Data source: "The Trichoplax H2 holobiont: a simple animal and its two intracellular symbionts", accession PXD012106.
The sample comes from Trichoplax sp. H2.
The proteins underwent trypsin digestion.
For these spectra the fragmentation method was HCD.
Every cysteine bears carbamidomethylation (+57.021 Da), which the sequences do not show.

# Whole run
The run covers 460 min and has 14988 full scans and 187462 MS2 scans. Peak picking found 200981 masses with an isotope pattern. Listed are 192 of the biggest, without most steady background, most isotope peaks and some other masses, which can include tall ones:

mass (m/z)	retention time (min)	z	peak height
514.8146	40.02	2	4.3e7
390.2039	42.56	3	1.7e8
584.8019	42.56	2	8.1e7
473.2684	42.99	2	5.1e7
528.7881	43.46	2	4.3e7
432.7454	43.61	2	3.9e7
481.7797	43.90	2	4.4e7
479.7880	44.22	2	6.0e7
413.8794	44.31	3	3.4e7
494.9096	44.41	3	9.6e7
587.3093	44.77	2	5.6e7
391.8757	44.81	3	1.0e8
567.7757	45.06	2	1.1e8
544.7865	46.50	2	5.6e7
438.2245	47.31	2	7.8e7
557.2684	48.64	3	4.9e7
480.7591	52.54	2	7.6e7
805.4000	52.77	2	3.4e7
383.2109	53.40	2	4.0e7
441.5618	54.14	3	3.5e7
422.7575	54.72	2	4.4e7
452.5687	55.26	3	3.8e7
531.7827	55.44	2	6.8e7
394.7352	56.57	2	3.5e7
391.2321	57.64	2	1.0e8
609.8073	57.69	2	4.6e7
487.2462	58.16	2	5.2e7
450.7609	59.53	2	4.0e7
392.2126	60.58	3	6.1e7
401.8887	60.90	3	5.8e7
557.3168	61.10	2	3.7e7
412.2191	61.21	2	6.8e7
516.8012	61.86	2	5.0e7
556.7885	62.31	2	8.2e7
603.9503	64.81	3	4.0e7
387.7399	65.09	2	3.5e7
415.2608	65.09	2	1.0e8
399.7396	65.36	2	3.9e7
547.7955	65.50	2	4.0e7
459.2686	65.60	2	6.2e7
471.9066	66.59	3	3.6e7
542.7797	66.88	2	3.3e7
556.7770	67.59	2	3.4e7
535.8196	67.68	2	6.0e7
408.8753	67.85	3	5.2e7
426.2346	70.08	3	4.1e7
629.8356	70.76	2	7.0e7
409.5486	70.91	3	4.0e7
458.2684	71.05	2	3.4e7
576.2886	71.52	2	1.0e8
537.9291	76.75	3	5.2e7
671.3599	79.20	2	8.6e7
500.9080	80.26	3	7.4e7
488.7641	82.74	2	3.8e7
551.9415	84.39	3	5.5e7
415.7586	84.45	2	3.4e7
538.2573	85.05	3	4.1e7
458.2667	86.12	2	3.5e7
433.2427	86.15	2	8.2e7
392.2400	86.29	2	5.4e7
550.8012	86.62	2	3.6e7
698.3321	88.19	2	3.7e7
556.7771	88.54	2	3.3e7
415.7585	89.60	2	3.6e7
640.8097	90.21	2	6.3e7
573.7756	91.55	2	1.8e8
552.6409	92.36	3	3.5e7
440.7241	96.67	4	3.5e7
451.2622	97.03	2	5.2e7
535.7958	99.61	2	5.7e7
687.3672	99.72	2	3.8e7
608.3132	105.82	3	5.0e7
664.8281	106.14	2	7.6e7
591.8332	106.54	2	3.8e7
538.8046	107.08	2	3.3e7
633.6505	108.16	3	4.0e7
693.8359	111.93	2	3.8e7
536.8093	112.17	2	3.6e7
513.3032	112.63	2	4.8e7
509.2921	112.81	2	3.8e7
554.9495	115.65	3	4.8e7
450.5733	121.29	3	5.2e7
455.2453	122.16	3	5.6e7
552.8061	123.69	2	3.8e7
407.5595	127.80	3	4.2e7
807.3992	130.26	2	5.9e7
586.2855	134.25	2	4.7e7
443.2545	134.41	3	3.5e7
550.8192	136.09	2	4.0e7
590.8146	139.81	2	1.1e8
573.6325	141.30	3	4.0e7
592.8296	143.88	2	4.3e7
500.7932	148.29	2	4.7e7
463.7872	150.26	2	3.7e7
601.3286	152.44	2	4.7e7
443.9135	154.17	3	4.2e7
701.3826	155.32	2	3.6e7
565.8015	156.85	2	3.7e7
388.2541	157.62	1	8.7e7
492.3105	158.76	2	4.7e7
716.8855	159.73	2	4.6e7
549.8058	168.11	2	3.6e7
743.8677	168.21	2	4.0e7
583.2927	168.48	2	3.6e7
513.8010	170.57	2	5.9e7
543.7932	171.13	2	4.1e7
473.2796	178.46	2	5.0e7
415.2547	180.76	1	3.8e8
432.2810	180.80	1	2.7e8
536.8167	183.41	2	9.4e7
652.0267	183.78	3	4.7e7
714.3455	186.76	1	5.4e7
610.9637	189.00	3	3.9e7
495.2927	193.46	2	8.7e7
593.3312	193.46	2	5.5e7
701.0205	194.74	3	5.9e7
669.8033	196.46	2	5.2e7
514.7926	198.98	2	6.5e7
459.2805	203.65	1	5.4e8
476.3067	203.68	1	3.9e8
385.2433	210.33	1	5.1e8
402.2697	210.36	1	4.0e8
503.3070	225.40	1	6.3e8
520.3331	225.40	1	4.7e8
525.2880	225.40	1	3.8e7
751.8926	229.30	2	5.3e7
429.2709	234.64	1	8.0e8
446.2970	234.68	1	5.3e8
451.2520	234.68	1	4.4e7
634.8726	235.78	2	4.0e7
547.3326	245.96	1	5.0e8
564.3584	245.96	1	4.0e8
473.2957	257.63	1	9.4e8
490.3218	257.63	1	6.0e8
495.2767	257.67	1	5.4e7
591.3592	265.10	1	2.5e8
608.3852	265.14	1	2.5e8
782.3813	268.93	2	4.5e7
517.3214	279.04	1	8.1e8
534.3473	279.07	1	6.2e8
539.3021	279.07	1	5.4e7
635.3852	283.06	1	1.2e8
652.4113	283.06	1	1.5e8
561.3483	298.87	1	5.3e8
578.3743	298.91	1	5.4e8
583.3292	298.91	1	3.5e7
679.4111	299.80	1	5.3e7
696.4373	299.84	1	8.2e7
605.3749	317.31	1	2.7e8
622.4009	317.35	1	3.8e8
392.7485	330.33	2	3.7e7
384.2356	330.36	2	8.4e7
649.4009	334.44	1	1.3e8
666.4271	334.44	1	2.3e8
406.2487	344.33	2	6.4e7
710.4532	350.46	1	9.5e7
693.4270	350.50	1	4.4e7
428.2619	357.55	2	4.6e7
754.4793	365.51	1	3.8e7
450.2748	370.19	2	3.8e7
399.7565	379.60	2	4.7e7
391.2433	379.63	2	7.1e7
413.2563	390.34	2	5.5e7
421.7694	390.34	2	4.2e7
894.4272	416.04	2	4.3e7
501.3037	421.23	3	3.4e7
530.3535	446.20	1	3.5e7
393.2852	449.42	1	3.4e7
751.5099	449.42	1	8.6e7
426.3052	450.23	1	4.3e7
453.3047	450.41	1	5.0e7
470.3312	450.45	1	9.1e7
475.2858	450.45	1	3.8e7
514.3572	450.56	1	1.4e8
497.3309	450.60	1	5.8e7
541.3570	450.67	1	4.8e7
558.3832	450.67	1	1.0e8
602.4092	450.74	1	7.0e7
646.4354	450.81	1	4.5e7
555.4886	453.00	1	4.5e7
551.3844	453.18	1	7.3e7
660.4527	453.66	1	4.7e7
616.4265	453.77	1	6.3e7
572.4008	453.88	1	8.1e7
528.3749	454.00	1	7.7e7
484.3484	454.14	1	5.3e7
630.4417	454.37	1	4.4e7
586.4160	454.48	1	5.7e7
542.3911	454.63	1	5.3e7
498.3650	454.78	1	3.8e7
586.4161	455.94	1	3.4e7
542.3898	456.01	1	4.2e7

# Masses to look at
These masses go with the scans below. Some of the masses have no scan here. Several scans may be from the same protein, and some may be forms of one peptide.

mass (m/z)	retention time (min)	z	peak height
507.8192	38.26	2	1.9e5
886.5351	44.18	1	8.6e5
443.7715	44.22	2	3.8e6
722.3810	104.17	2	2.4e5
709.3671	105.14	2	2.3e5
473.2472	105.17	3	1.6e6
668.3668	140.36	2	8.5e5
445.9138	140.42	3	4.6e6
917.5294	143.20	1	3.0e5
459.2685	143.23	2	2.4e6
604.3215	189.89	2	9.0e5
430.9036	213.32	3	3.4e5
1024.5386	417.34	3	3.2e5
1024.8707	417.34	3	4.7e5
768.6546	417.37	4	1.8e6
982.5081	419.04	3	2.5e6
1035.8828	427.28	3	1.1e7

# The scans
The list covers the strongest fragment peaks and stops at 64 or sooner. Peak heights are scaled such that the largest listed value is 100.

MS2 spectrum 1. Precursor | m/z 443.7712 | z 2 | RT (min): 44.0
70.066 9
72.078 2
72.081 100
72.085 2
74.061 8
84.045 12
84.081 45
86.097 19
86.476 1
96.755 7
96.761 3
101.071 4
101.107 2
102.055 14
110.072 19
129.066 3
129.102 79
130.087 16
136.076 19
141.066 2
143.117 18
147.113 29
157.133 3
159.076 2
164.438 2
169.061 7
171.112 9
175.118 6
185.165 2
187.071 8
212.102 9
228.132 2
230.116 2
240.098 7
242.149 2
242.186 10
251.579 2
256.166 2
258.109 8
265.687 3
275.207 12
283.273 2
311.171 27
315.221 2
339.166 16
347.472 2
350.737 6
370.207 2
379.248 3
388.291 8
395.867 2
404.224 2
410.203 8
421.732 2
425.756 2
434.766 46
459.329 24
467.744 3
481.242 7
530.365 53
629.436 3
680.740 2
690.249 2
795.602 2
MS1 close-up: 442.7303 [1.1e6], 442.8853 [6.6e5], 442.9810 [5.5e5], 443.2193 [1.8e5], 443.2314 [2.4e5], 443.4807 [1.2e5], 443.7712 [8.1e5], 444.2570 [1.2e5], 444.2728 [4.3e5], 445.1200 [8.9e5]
Assignment: EGAVAALKK
Chance of being right: 99%
Marked peaks:
147.113	y1
275.207	y2
388.291	y3
459.329	y4
530.365	y5
265.687	y5^2
629.436	y6
315.221	y6^2
350.737	y7^2
379.248	y8^2
187.071	b2
258.109	b3
129.102	y1-H2O
130.087	y1-NH3
169.061	b2-H2O
240.098	b3-H2O
339.166	b4-H2O
410.203	b5-H2O
481.242	b6-H2O
102.055	a1
159.076	a2
230.116	a3
434.766	prec-H2O^2
101.071	int GA-CO
129.066	int GA
143.117	int AV-CO
171.112	int AV
228.132	int GAV
242.149	int AVA
242.186	int LK
256.166	int AAL
72.081	Imm-V
84.045	Imm-E-H2O
84.081	Imm-K-NH3
86.097	Imm-L/I
101.107	Imm-K

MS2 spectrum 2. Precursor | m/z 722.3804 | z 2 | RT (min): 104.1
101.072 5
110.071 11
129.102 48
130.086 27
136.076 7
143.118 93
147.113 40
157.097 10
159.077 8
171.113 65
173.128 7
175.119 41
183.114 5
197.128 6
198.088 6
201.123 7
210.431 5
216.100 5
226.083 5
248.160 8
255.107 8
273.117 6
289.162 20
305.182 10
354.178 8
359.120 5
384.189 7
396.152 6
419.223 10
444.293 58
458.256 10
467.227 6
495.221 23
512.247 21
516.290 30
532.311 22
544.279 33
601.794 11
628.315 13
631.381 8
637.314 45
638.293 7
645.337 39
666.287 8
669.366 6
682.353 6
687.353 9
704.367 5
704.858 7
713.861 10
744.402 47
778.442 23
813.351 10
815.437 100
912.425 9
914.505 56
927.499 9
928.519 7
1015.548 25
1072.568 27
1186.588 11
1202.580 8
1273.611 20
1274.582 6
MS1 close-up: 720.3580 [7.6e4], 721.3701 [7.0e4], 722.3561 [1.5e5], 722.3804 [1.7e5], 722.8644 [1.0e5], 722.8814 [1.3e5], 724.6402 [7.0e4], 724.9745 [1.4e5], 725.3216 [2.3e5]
Assignment: VGTNGTVAVENINR
Chance of being right: 99%
Marked peaks:
175.119	y1
289.162	y2
516.290	y4
645.337	y5
744.402	y6
815.437	y7
914.505	y8
1015.548	y9
1072.568	y10
157.097	b2
354.178	b4-H2O
512.247	b6-H2O
682.353	b8-H2O
129.102	a2
159.077	int GT
173.128	int TV-CO
183.114	int TV-H2O
198.088	int TN-H2O
201.123	int TV
216.100	int TN
255.107	int GTN-H2O
273.117	int GTN
Another precursor seems to contribute: AVADGDHFVLNGTK, 2+, precursor 722.36. Ions: y1 147.113, b2 171.113, y2 248.160, y3 305.182, y4 419.223, y5 532.311, y6 631.381, b7 666.287, y7 778.442, b8 813.351, b9 912.425, y11 1202.580, y12 1273.611

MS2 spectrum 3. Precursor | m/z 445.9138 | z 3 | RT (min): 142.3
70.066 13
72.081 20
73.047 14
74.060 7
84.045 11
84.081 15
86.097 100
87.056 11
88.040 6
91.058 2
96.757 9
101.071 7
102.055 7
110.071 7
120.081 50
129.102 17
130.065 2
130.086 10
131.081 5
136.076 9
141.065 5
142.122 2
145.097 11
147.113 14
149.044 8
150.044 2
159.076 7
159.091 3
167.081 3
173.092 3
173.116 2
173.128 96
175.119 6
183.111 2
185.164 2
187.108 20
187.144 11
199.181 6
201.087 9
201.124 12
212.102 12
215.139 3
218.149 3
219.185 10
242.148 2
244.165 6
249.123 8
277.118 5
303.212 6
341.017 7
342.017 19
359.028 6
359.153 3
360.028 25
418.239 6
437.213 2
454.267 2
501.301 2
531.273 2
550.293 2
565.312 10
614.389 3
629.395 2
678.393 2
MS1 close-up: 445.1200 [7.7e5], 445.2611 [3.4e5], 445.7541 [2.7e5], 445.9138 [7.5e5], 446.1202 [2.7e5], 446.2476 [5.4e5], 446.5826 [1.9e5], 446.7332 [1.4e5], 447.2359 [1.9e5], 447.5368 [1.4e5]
Assignment: SLGTAEVIFDRK
Chance of being right: 99%
Marked peaks:
147.113	y1
74.060	y1^2
303.212	y2
418.239	y3
565.312	y4
678.393	y5
201.124	b2
129.102	y1-H2O
130.086	y1-NH3
183.111	b2-H2O
173.128	a2
131.081	int GT-CO
141.065	int GT-H2O
145.097	int TA-CO
159.076	int GT
173.092	int TA
201.087	int AE
359.153	int GTAE
72.081	Imm-V
84.045	Imm-E-H2O
84.081	Imm-K-NH3
86.097	Imm-L/I
88.040	Imm-D
102.055	Imm-E
120.081	Imm-F

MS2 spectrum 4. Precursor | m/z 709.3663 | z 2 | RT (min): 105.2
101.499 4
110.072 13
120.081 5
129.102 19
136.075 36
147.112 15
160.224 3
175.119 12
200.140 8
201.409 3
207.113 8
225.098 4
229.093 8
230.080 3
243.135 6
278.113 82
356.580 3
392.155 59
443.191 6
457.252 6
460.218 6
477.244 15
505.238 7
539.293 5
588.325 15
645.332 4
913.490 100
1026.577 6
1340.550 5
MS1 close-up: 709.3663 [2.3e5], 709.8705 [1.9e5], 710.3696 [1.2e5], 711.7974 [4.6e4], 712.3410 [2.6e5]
Assignment: YNNIPLDGRPMK
Chance of being right: 90%
Marked peaks:
147.112	y1
588.325	y5
913.490	y8
457.252	y8^2
1026.577	y9
278.113	b2
392.155	b3
505.238	b4
129.102	y1-H2O
477.244	a4
229.093	int NN
539.293	int PLDGR
136.075	Imm-Y

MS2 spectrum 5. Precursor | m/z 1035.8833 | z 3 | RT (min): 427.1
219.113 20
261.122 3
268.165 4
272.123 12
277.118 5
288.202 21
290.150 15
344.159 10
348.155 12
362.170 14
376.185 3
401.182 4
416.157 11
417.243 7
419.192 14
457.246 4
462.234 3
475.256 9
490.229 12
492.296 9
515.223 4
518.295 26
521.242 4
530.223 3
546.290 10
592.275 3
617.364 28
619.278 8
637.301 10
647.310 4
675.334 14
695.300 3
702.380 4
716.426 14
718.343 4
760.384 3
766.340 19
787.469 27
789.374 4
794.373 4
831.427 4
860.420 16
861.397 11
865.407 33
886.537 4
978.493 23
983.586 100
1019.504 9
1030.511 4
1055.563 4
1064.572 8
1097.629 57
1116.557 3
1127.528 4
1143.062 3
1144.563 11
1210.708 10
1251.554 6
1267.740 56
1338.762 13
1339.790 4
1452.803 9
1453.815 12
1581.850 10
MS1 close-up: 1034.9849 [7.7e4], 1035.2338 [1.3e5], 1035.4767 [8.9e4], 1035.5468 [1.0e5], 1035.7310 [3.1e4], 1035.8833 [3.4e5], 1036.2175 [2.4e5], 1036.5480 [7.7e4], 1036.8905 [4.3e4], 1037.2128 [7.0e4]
Assignment: unassigned

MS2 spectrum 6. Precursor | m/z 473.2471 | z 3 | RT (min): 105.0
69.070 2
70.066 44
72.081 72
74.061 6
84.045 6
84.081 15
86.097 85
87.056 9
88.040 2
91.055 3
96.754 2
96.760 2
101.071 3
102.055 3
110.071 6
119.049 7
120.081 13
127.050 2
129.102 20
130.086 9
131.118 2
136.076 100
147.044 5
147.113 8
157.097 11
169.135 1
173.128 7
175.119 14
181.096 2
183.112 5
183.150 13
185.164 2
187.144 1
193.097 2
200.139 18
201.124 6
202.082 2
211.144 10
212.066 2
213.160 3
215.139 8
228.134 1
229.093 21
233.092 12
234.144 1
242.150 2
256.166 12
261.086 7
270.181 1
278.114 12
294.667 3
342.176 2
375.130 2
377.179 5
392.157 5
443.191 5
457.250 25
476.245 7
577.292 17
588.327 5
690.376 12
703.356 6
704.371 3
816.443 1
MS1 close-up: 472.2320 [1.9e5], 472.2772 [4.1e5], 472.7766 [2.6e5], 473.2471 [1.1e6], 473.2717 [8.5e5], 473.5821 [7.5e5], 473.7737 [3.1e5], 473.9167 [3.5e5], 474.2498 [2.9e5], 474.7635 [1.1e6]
Same neutral mass as scan 4, in a different charge state and at about the same time. The peaks in common include that scan's b2, b3, y1, y5 and y8^2.
Assignment: YNNIPLDGRPMK
Chance of being right: 99%
Marked peaks:
147.113	y1
74.061	y1^2
588.327	y5
294.667	y5^2
703.356	y6
816.443	y7
457.250	y8^2
278.114	b2
392.157	b3
129.102	y1-H2O
130.086	y1-NH3
261.086	b2-NH3
375.130	b3-NH3
183.150	int IP-CO
200.139	int NI-CO
211.144	int IP
228.134	int NI
229.093	int NN
342.176	int NNI
70.066	Imm-P
84.081	Imm-K-NH3
86.097	Imm-L/I
87.056	Imm-N
88.040	Imm-D
136.076	Imm-Y

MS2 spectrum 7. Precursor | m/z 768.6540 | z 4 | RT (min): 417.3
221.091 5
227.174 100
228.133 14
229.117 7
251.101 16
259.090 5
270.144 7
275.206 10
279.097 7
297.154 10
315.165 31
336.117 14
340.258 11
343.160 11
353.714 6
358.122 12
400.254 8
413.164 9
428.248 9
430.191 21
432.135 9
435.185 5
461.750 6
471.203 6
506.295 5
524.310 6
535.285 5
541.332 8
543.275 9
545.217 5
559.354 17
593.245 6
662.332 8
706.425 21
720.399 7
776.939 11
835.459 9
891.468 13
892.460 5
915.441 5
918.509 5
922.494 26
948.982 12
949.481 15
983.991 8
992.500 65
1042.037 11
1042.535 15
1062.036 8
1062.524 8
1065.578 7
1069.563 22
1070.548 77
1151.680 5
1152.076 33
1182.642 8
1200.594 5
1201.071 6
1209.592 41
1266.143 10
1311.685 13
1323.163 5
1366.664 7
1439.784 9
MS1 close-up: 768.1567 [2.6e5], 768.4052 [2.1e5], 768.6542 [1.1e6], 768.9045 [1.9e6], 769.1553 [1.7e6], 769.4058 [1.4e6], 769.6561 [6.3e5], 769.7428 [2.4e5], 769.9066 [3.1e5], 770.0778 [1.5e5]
Assignment: LLISNLDYGVSDNDIKELFSEFGNLKK
Chance of being right: 99%
Marked peaks:
275.206	y2
559.354	y5
706.425	y6
353.714	y6^2
835.459	y7
922.494	y8
461.750	y8^2
1069.563	y9
535.285	y9^2
1182.642	y10
1311.685	y11
1439.784	y12
720.399	y12^2
776.939	y13^2
891.468	y15^2
948.982	y16^2
992.500	y17^2
1042.037	y18^2
1070.548	y19^2
1152.076	y20^2
1209.592	y21^2
1266.143	y22^2
1323.163	y23^2
1366.664	y24^2
227.174	b2
340.258	b3
541.332	b5
983.991	y17-NH3^2
1062.036	y19-NH3^2
1200.594	y21-H2O^2
1201.071	y21-NH3^2
524.310	b5-NH3
221.091	int YG
228.133	int NL
229.117	int LD
251.101	int DY-CO
279.097	int DY
297.154	int ISN-H2O
315.165	int ISN
336.117	int DYG
343.160	int NLD
428.248	int LISN
430.191	int SNLD
432.135	int SDND
435.185	int DYGV
949.481	y16^2 13C
1042.535	y18^2 13C

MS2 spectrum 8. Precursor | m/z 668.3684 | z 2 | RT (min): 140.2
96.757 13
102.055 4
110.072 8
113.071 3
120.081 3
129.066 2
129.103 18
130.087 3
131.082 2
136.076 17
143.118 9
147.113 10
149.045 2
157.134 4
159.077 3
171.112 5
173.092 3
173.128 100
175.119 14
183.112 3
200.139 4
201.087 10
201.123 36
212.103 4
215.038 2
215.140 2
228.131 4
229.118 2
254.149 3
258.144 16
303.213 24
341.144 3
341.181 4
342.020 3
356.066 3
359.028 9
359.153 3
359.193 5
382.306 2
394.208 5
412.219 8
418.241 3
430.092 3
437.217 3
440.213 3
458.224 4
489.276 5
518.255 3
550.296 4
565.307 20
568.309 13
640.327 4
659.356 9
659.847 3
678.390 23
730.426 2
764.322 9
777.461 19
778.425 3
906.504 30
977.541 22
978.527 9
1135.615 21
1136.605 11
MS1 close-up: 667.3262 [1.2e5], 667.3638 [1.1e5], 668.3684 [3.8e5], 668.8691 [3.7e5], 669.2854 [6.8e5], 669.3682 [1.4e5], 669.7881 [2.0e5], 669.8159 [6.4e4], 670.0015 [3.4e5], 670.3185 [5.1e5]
Same neutral mass as scan 3, at another charge, but 2 min earlier. The peaks in common include scan 3's b2, y1, y2, y3, y4 and y5.
Assignment: SLGTAEVIFDRK
Chance of being right: 99%
Marked peaks:
147.113	y1
303.213	y2
418.241	y3
565.307	y4
678.390	y5
777.461	y6
906.504	y7
977.541	y8
489.276	y8^2
1135.615	y10
568.309	y10^2
201.123	b2
258.144	b3
359.193	b4
129.103	y1-H2O
130.087	y1-NH3
183.112	b2-H2O
341.181	b4-H2O
412.219	b5-H2O
640.327	b7-H2O
173.128	a2
659.356	prec-H2O^2
659.847	prec-NH3^2
131.082	int GT-CO
143.118	int LG-CO
159.077	int GT
171.112	int LG
173.092	int TA
201.087	int AE
229.118	int EV
359.153	int GTAE
102.055	Imm-E
120.081	Imm-F

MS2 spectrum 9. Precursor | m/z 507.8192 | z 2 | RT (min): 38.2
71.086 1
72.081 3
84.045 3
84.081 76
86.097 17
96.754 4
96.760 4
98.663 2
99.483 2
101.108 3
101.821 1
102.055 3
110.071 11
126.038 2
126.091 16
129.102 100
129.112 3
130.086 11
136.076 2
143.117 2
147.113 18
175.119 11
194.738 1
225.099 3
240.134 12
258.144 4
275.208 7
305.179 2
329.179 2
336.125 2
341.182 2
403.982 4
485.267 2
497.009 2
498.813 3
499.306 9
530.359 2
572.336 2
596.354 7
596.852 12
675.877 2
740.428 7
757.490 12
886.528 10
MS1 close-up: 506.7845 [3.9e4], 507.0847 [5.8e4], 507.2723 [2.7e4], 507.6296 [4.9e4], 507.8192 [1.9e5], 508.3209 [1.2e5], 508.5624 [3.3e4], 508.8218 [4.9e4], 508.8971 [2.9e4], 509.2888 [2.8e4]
Against scan 1, the neutral mass is about 128.10 Da heavier. The peaks in common include that scan's y1, y2 and y5.
Assignment: KEGAVAALKK
Chance of being right: 99%
Marked peaks:
147.113	y1
275.208	y2
530.359	y5
757.490	y8
886.528	y9
258.144	b2
485.267	b5
740.428	b8
129.102	y1-H2O
130.086	y1-NH3
240.134	b2-H2O
101.108	a1
498.813	prec-H2O^2
499.306	prec-NH3^2
72.081	Imm-V
84.045	Imm-E-H2O
84.081	Imm-K-NH3
86.097	Imm-L/I
102.055	Imm-E

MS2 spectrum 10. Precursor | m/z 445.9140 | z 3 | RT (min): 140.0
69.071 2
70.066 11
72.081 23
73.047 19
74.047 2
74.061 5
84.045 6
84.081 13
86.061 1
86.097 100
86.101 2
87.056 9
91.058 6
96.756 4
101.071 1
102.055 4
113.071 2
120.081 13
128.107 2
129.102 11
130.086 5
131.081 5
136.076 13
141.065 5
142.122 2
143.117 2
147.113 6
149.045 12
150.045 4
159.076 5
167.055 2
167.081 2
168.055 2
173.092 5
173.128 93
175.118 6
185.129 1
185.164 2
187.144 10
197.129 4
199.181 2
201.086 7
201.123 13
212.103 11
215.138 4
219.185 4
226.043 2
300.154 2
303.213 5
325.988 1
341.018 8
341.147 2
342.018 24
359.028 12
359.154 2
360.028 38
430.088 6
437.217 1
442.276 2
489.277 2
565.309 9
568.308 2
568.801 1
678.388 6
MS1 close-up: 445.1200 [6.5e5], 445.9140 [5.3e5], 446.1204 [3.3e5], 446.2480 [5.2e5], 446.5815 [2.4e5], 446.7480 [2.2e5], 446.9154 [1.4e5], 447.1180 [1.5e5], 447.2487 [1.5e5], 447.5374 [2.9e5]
Same precursor as scan 3, but 2 min earlier. The peaks in common include that scan's b2, y1, y1^2, y2, y4 and y5.
Assignment: SLGTAEVIFDRK
Chance of being right: 99%
Marked peaks:
147.113	y1
74.061	y1^2
303.213	y2
565.309	y4
678.388	y5
489.277	y8^2
568.308	y10^2
201.123	b2
129.102	y1-H2O
130.086	y1-NH3
173.128	a2
131.081	int GT-CO
141.065	int GT-H2O
159.076	int GT
173.092	int TA
201.086	int AE
300.154	int AEV
359.154	int GTAE
72.081	Imm-V
84.045	Imm-E-H2O
84.081	Imm-K-NH3
86.097	Imm-L/I
102.055	Imm-E
120.081	Imm-F

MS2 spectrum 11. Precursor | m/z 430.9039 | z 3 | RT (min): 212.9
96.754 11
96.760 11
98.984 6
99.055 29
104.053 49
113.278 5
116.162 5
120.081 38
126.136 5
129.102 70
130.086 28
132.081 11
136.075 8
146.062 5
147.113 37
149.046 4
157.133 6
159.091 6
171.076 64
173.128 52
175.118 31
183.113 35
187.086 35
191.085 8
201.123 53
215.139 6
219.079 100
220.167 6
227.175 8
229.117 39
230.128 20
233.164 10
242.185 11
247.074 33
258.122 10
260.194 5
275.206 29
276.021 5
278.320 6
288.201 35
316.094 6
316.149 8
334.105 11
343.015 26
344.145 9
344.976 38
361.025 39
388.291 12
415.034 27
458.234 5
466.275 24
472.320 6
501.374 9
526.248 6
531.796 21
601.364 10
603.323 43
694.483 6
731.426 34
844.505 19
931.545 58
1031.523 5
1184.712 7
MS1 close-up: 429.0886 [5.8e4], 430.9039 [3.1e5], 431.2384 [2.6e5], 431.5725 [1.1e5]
Assignment: IDMSLDDIIKK
Chance of being right: 99%
Marked peaks:
147.113	y1
275.206	y2
388.291	y3
501.374	y4
731.426	y6
844.505	y7
931.545	y8
466.275	y8^2
531.796	y9^2
229.117	b2
129.102	y1-H2O
130.086	y1-NH3
201.123	a2
316.094	int DMS-H2O
316.149	int SLD
334.105	int DMS
344.145	int LDD
104.053	Imm-M

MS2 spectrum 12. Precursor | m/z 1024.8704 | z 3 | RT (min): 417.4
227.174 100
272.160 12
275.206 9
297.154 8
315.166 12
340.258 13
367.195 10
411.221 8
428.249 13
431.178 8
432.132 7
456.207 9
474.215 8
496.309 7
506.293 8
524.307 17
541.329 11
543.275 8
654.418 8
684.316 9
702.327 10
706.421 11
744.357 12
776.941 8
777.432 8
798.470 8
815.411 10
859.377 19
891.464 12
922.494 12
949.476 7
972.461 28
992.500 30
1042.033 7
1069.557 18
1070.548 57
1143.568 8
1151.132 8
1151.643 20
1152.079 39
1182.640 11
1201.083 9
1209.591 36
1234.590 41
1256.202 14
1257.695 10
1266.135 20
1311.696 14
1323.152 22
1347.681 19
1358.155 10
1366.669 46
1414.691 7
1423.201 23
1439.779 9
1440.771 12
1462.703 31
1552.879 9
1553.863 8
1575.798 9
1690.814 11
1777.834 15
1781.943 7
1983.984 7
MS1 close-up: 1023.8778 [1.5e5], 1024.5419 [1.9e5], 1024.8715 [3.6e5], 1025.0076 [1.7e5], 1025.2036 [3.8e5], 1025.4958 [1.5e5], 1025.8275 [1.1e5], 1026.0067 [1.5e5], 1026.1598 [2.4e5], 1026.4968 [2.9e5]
Assignment: LLISNLDYGVSDNDIKELFSEFGNLKK via the M+1 peak
Chance of being right: 99%
Marked peaks:
275.206	y2
706.421	y6
922.494	y8
1069.557	y9
1182.640	y10
1311.696	y11
1439.779	y12
1552.879	y13
776.941	y13^2
1781.943	y15
891.464	y15^2
1983.984	y17
992.500	y17^2
1042.033	y18^2
1070.548	y19^2
1152.079	y20^2
1209.591	y21^2
1266.135	y22^2
1323.152	y23^2
1366.669	y24^2
1423.201	y25^2
227.174	b2
340.258	b3
541.329	b5
654.418	b6
1143.568	y20-NH3^2
1201.083	y21-NH3^2
1358.155	y24-NH3^2
1414.691	y25-NH3^2
524.307	b5-NH3
297.154	int ISN-H2O
315.166	int ISN
428.249	int LISN
432.132	int SDND
1440.771	y12 13C

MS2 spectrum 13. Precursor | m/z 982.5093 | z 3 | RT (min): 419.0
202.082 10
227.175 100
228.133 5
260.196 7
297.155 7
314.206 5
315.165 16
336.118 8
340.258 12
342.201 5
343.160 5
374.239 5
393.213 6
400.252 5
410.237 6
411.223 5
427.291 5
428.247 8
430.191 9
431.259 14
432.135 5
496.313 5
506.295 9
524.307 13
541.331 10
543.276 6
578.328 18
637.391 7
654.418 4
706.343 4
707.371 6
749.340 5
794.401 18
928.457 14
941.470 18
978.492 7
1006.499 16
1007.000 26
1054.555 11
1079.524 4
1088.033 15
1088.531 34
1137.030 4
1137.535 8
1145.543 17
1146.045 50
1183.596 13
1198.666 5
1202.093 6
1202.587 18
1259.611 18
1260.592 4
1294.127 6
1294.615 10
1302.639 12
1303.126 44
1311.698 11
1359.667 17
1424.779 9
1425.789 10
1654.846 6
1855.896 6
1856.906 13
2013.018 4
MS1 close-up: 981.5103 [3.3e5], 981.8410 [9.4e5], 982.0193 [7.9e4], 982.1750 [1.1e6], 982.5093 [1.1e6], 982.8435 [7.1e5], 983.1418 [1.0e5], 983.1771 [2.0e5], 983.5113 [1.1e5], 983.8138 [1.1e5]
Assignment: LLISNLDYGVSDNDIKELFSEFGNLK via the M+2 peak
Chance of being right: 98%
Marked peaks:
260.196	y2
374.239	y3
431.259	y4
578.328	y5
707.371	y6
794.401	y7
941.470	y8
1054.555	y9
1183.596	y10
1311.698	y11
1424.779	y12
1855.896	y16
928.457	y16^2
1006.499	y18^2
1088.033	y19^2
1145.543	y20^2
1202.093	y21^2
227.175	b2
340.258	b3
427.291	b4
541.331	b5
654.418	b6
1079.524	y19-NH3^2
1137.030	y20-NH3^2
524.307	b5-NH3
637.391	b6-NH3
202.082	int SN
228.133	int NL
297.155	int ISN-H2O
314.206	int LIS
315.165	int ISN
336.118	int DYG
343.160	int NLD
428.247	int LISN
430.191	int SNLD
432.135	int SDND
1007.000	y18^2 13C
1088.531	y19^2 13C
1137.535	y20-NH3^2 13C
1146.045	y20^2 13C
1202.587	y21^2 13C
1425.789	y12 13C
1856.906	y16 13C

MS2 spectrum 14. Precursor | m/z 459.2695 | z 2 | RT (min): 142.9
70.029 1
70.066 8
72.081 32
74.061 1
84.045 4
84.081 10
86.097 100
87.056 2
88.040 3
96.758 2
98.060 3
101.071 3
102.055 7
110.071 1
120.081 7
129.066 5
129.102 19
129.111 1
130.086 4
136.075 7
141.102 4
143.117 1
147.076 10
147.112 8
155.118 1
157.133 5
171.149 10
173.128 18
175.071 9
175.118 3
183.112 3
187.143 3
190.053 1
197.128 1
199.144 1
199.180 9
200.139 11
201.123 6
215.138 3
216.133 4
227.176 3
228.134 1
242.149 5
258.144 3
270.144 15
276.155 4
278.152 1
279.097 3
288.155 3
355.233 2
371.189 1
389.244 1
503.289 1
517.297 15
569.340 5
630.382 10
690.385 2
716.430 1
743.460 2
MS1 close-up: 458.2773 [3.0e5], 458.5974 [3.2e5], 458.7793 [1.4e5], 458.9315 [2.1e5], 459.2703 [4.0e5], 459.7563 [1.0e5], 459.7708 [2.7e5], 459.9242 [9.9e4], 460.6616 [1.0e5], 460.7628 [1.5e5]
Assignment: SSLLQIKE
Chance of being right: 99%
Marked peaks:
276.155	y2
517.297	y4
630.382	y5
743.460	y6
175.071	b2
288.155	b3
258.144	y2-H2O
270.144	b3-H2O
147.076	a2
173.128	int SL-CO
183.112	int SL-H2O
199.180	int LL-CO
201.123	int SL
227.176	int LL
242.149	int LQ
355.233	int LLQ
84.045	Imm-E-H2O
84.081	Imm-K-NH3
86.097	Imm-L/I
101.071	Imm-Q
102.055	Imm-E

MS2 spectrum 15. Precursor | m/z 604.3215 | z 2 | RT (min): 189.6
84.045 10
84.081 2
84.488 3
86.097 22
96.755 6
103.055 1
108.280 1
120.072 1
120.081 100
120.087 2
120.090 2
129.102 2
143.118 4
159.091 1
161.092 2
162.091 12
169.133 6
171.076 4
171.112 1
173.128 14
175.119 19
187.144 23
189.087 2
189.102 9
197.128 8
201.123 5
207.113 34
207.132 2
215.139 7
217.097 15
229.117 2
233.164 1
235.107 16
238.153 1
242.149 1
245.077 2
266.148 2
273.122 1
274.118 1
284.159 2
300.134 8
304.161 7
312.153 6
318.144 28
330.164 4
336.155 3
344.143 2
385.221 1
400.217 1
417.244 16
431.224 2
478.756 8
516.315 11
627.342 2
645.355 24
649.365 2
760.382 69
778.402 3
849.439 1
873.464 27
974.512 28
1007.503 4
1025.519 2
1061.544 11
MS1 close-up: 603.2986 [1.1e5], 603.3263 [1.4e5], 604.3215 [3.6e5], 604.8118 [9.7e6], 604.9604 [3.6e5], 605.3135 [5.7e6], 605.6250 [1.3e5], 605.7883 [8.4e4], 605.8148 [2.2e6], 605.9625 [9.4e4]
Compared with scan 8, this peptide measures about 128.09 Da lighter. Recurring here: scan 8's b2. Moved by the same mass: that scan's y2 to 175.119 (y1 here), y6 to 649.365 (y5 here), y7 to 778.402 (y6 here), y8 to 849.439 (y7 here), y10 to 1007.503 (y9 here).
Assignment: SLGTAEVIFDR
Chance of being right: 95%
Marked peaks:
175.119	y1
649.365	y5
778.402	y6
849.439	y7
1007.503	y9
201.123	b2
273.122	y2-NH3
760.382	y6-H2O
173.128	a2
84.045	Imm-E-H2O
86.097	Imm-L/I
120.081	Imm-F
Another precursor seems to contribute: FSTIDEVIER, 2+, precursor 604.81. Ions: b2 235.107, y2 304.161, b3 336.155, y3 417.244, y4 516.315, y5 645.355, y7 873.464, y8 974.512, y9 1061.544

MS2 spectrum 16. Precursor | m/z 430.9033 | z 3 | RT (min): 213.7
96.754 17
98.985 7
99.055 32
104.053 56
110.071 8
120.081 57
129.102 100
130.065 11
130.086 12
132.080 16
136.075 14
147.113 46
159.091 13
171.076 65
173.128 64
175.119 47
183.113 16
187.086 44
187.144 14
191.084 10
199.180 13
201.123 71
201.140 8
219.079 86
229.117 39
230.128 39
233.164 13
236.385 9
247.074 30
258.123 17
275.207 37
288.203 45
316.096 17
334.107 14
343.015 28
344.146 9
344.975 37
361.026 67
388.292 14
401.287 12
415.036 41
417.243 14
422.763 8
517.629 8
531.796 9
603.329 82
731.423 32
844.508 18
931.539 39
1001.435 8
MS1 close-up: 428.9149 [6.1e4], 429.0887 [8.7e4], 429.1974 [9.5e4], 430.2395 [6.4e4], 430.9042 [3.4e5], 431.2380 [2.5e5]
Same precursor as scan 11. Recurring here: that scan's b2, y1, y2, y3, y6, y7, y8 and y9^2.
Assignment: IDMSLDDIIKK
Chance of being right: 99%
Marked peaks:
147.113	y1
275.207	y2
388.292	y3
731.423	y6
844.508	y7
422.763	y7^2
931.539	y8
531.796	y9^2
229.117	b2
129.102	y1-H2O
130.086	y1-NH3
201.123	a2
316.096	int DMS-H2O
334.107	int DMS
344.146	int LDD
104.053	Imm-M

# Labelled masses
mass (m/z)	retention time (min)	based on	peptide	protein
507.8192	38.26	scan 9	KEGAVAALKK	RRM domain-containing protein (B3RQ16)
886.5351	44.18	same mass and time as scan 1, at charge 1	EGAVAALKK	RRM domain-containing protein (B3RQ16)
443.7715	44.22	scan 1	EGAVAALKK	RRM domain-containing protein (B3RQ16)
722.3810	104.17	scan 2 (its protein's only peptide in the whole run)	VGTNGTVAVENINR	TRIADDRAFT_55827 (rests on one peptide)
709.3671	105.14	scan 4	YNNIPLDGRPMK	RRM domain-containing protein (B3RQ16)
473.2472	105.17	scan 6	YNNIPLDGRPMK	RRM domain-containing protein (B3RQ16)
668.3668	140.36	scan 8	SLGTAEVIFDRK	RRM domain-containing protein (B3RQ16)
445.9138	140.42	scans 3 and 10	SLGTAEVIFDRK	RRM domain-containing protein (B3RQ16)
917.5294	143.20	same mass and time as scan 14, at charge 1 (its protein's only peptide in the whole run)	SSLLQIKE	CARD domain-containing protein (B3RZN5) (rests on one peptide)
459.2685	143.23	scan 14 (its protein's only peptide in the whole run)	SSLLQIKE	CARD domain-containing protein (B3RZN5) (rests on one peptide)
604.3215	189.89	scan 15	SLGTAEVIFDR	RRM domain-containing protein (B3RQ16)
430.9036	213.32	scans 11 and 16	IDMSLDDIIKK	RRM domain-containing protein (B3RQ16)
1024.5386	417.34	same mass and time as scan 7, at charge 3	LLISNLDYGVSDNDIKELFSEFGNLKK	RRM domain-containing protein (B3RQ16)
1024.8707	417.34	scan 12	LLISNLDYGVSDNDIKELFSEFGNLKK via the M+1 peak	RRM domain-containing protein (B3RQ16)
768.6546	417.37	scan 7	LLISNLDYGVSDNDIKELFSEFGNLKK	RRM domain-containing protein (B3RQ16)
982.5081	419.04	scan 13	LLISNLDYGVSDNDIKELFSEFGNLK via the M+2 peak	RRM domain-containing protein (B3RQ16)
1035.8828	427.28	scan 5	unassigned	-

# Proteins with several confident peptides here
- Scans 1, 3, 4, 6, 7, 8, 9, 10, 11, 12, 13, 15 and 16: 8 peptides of RRM domain-containing protein (TRIADDRAFT_53742, B3RQ16, Trichoplax adhaerens). These scans cover residues 6-16, 92-118 and 129-161 of its 245 residues.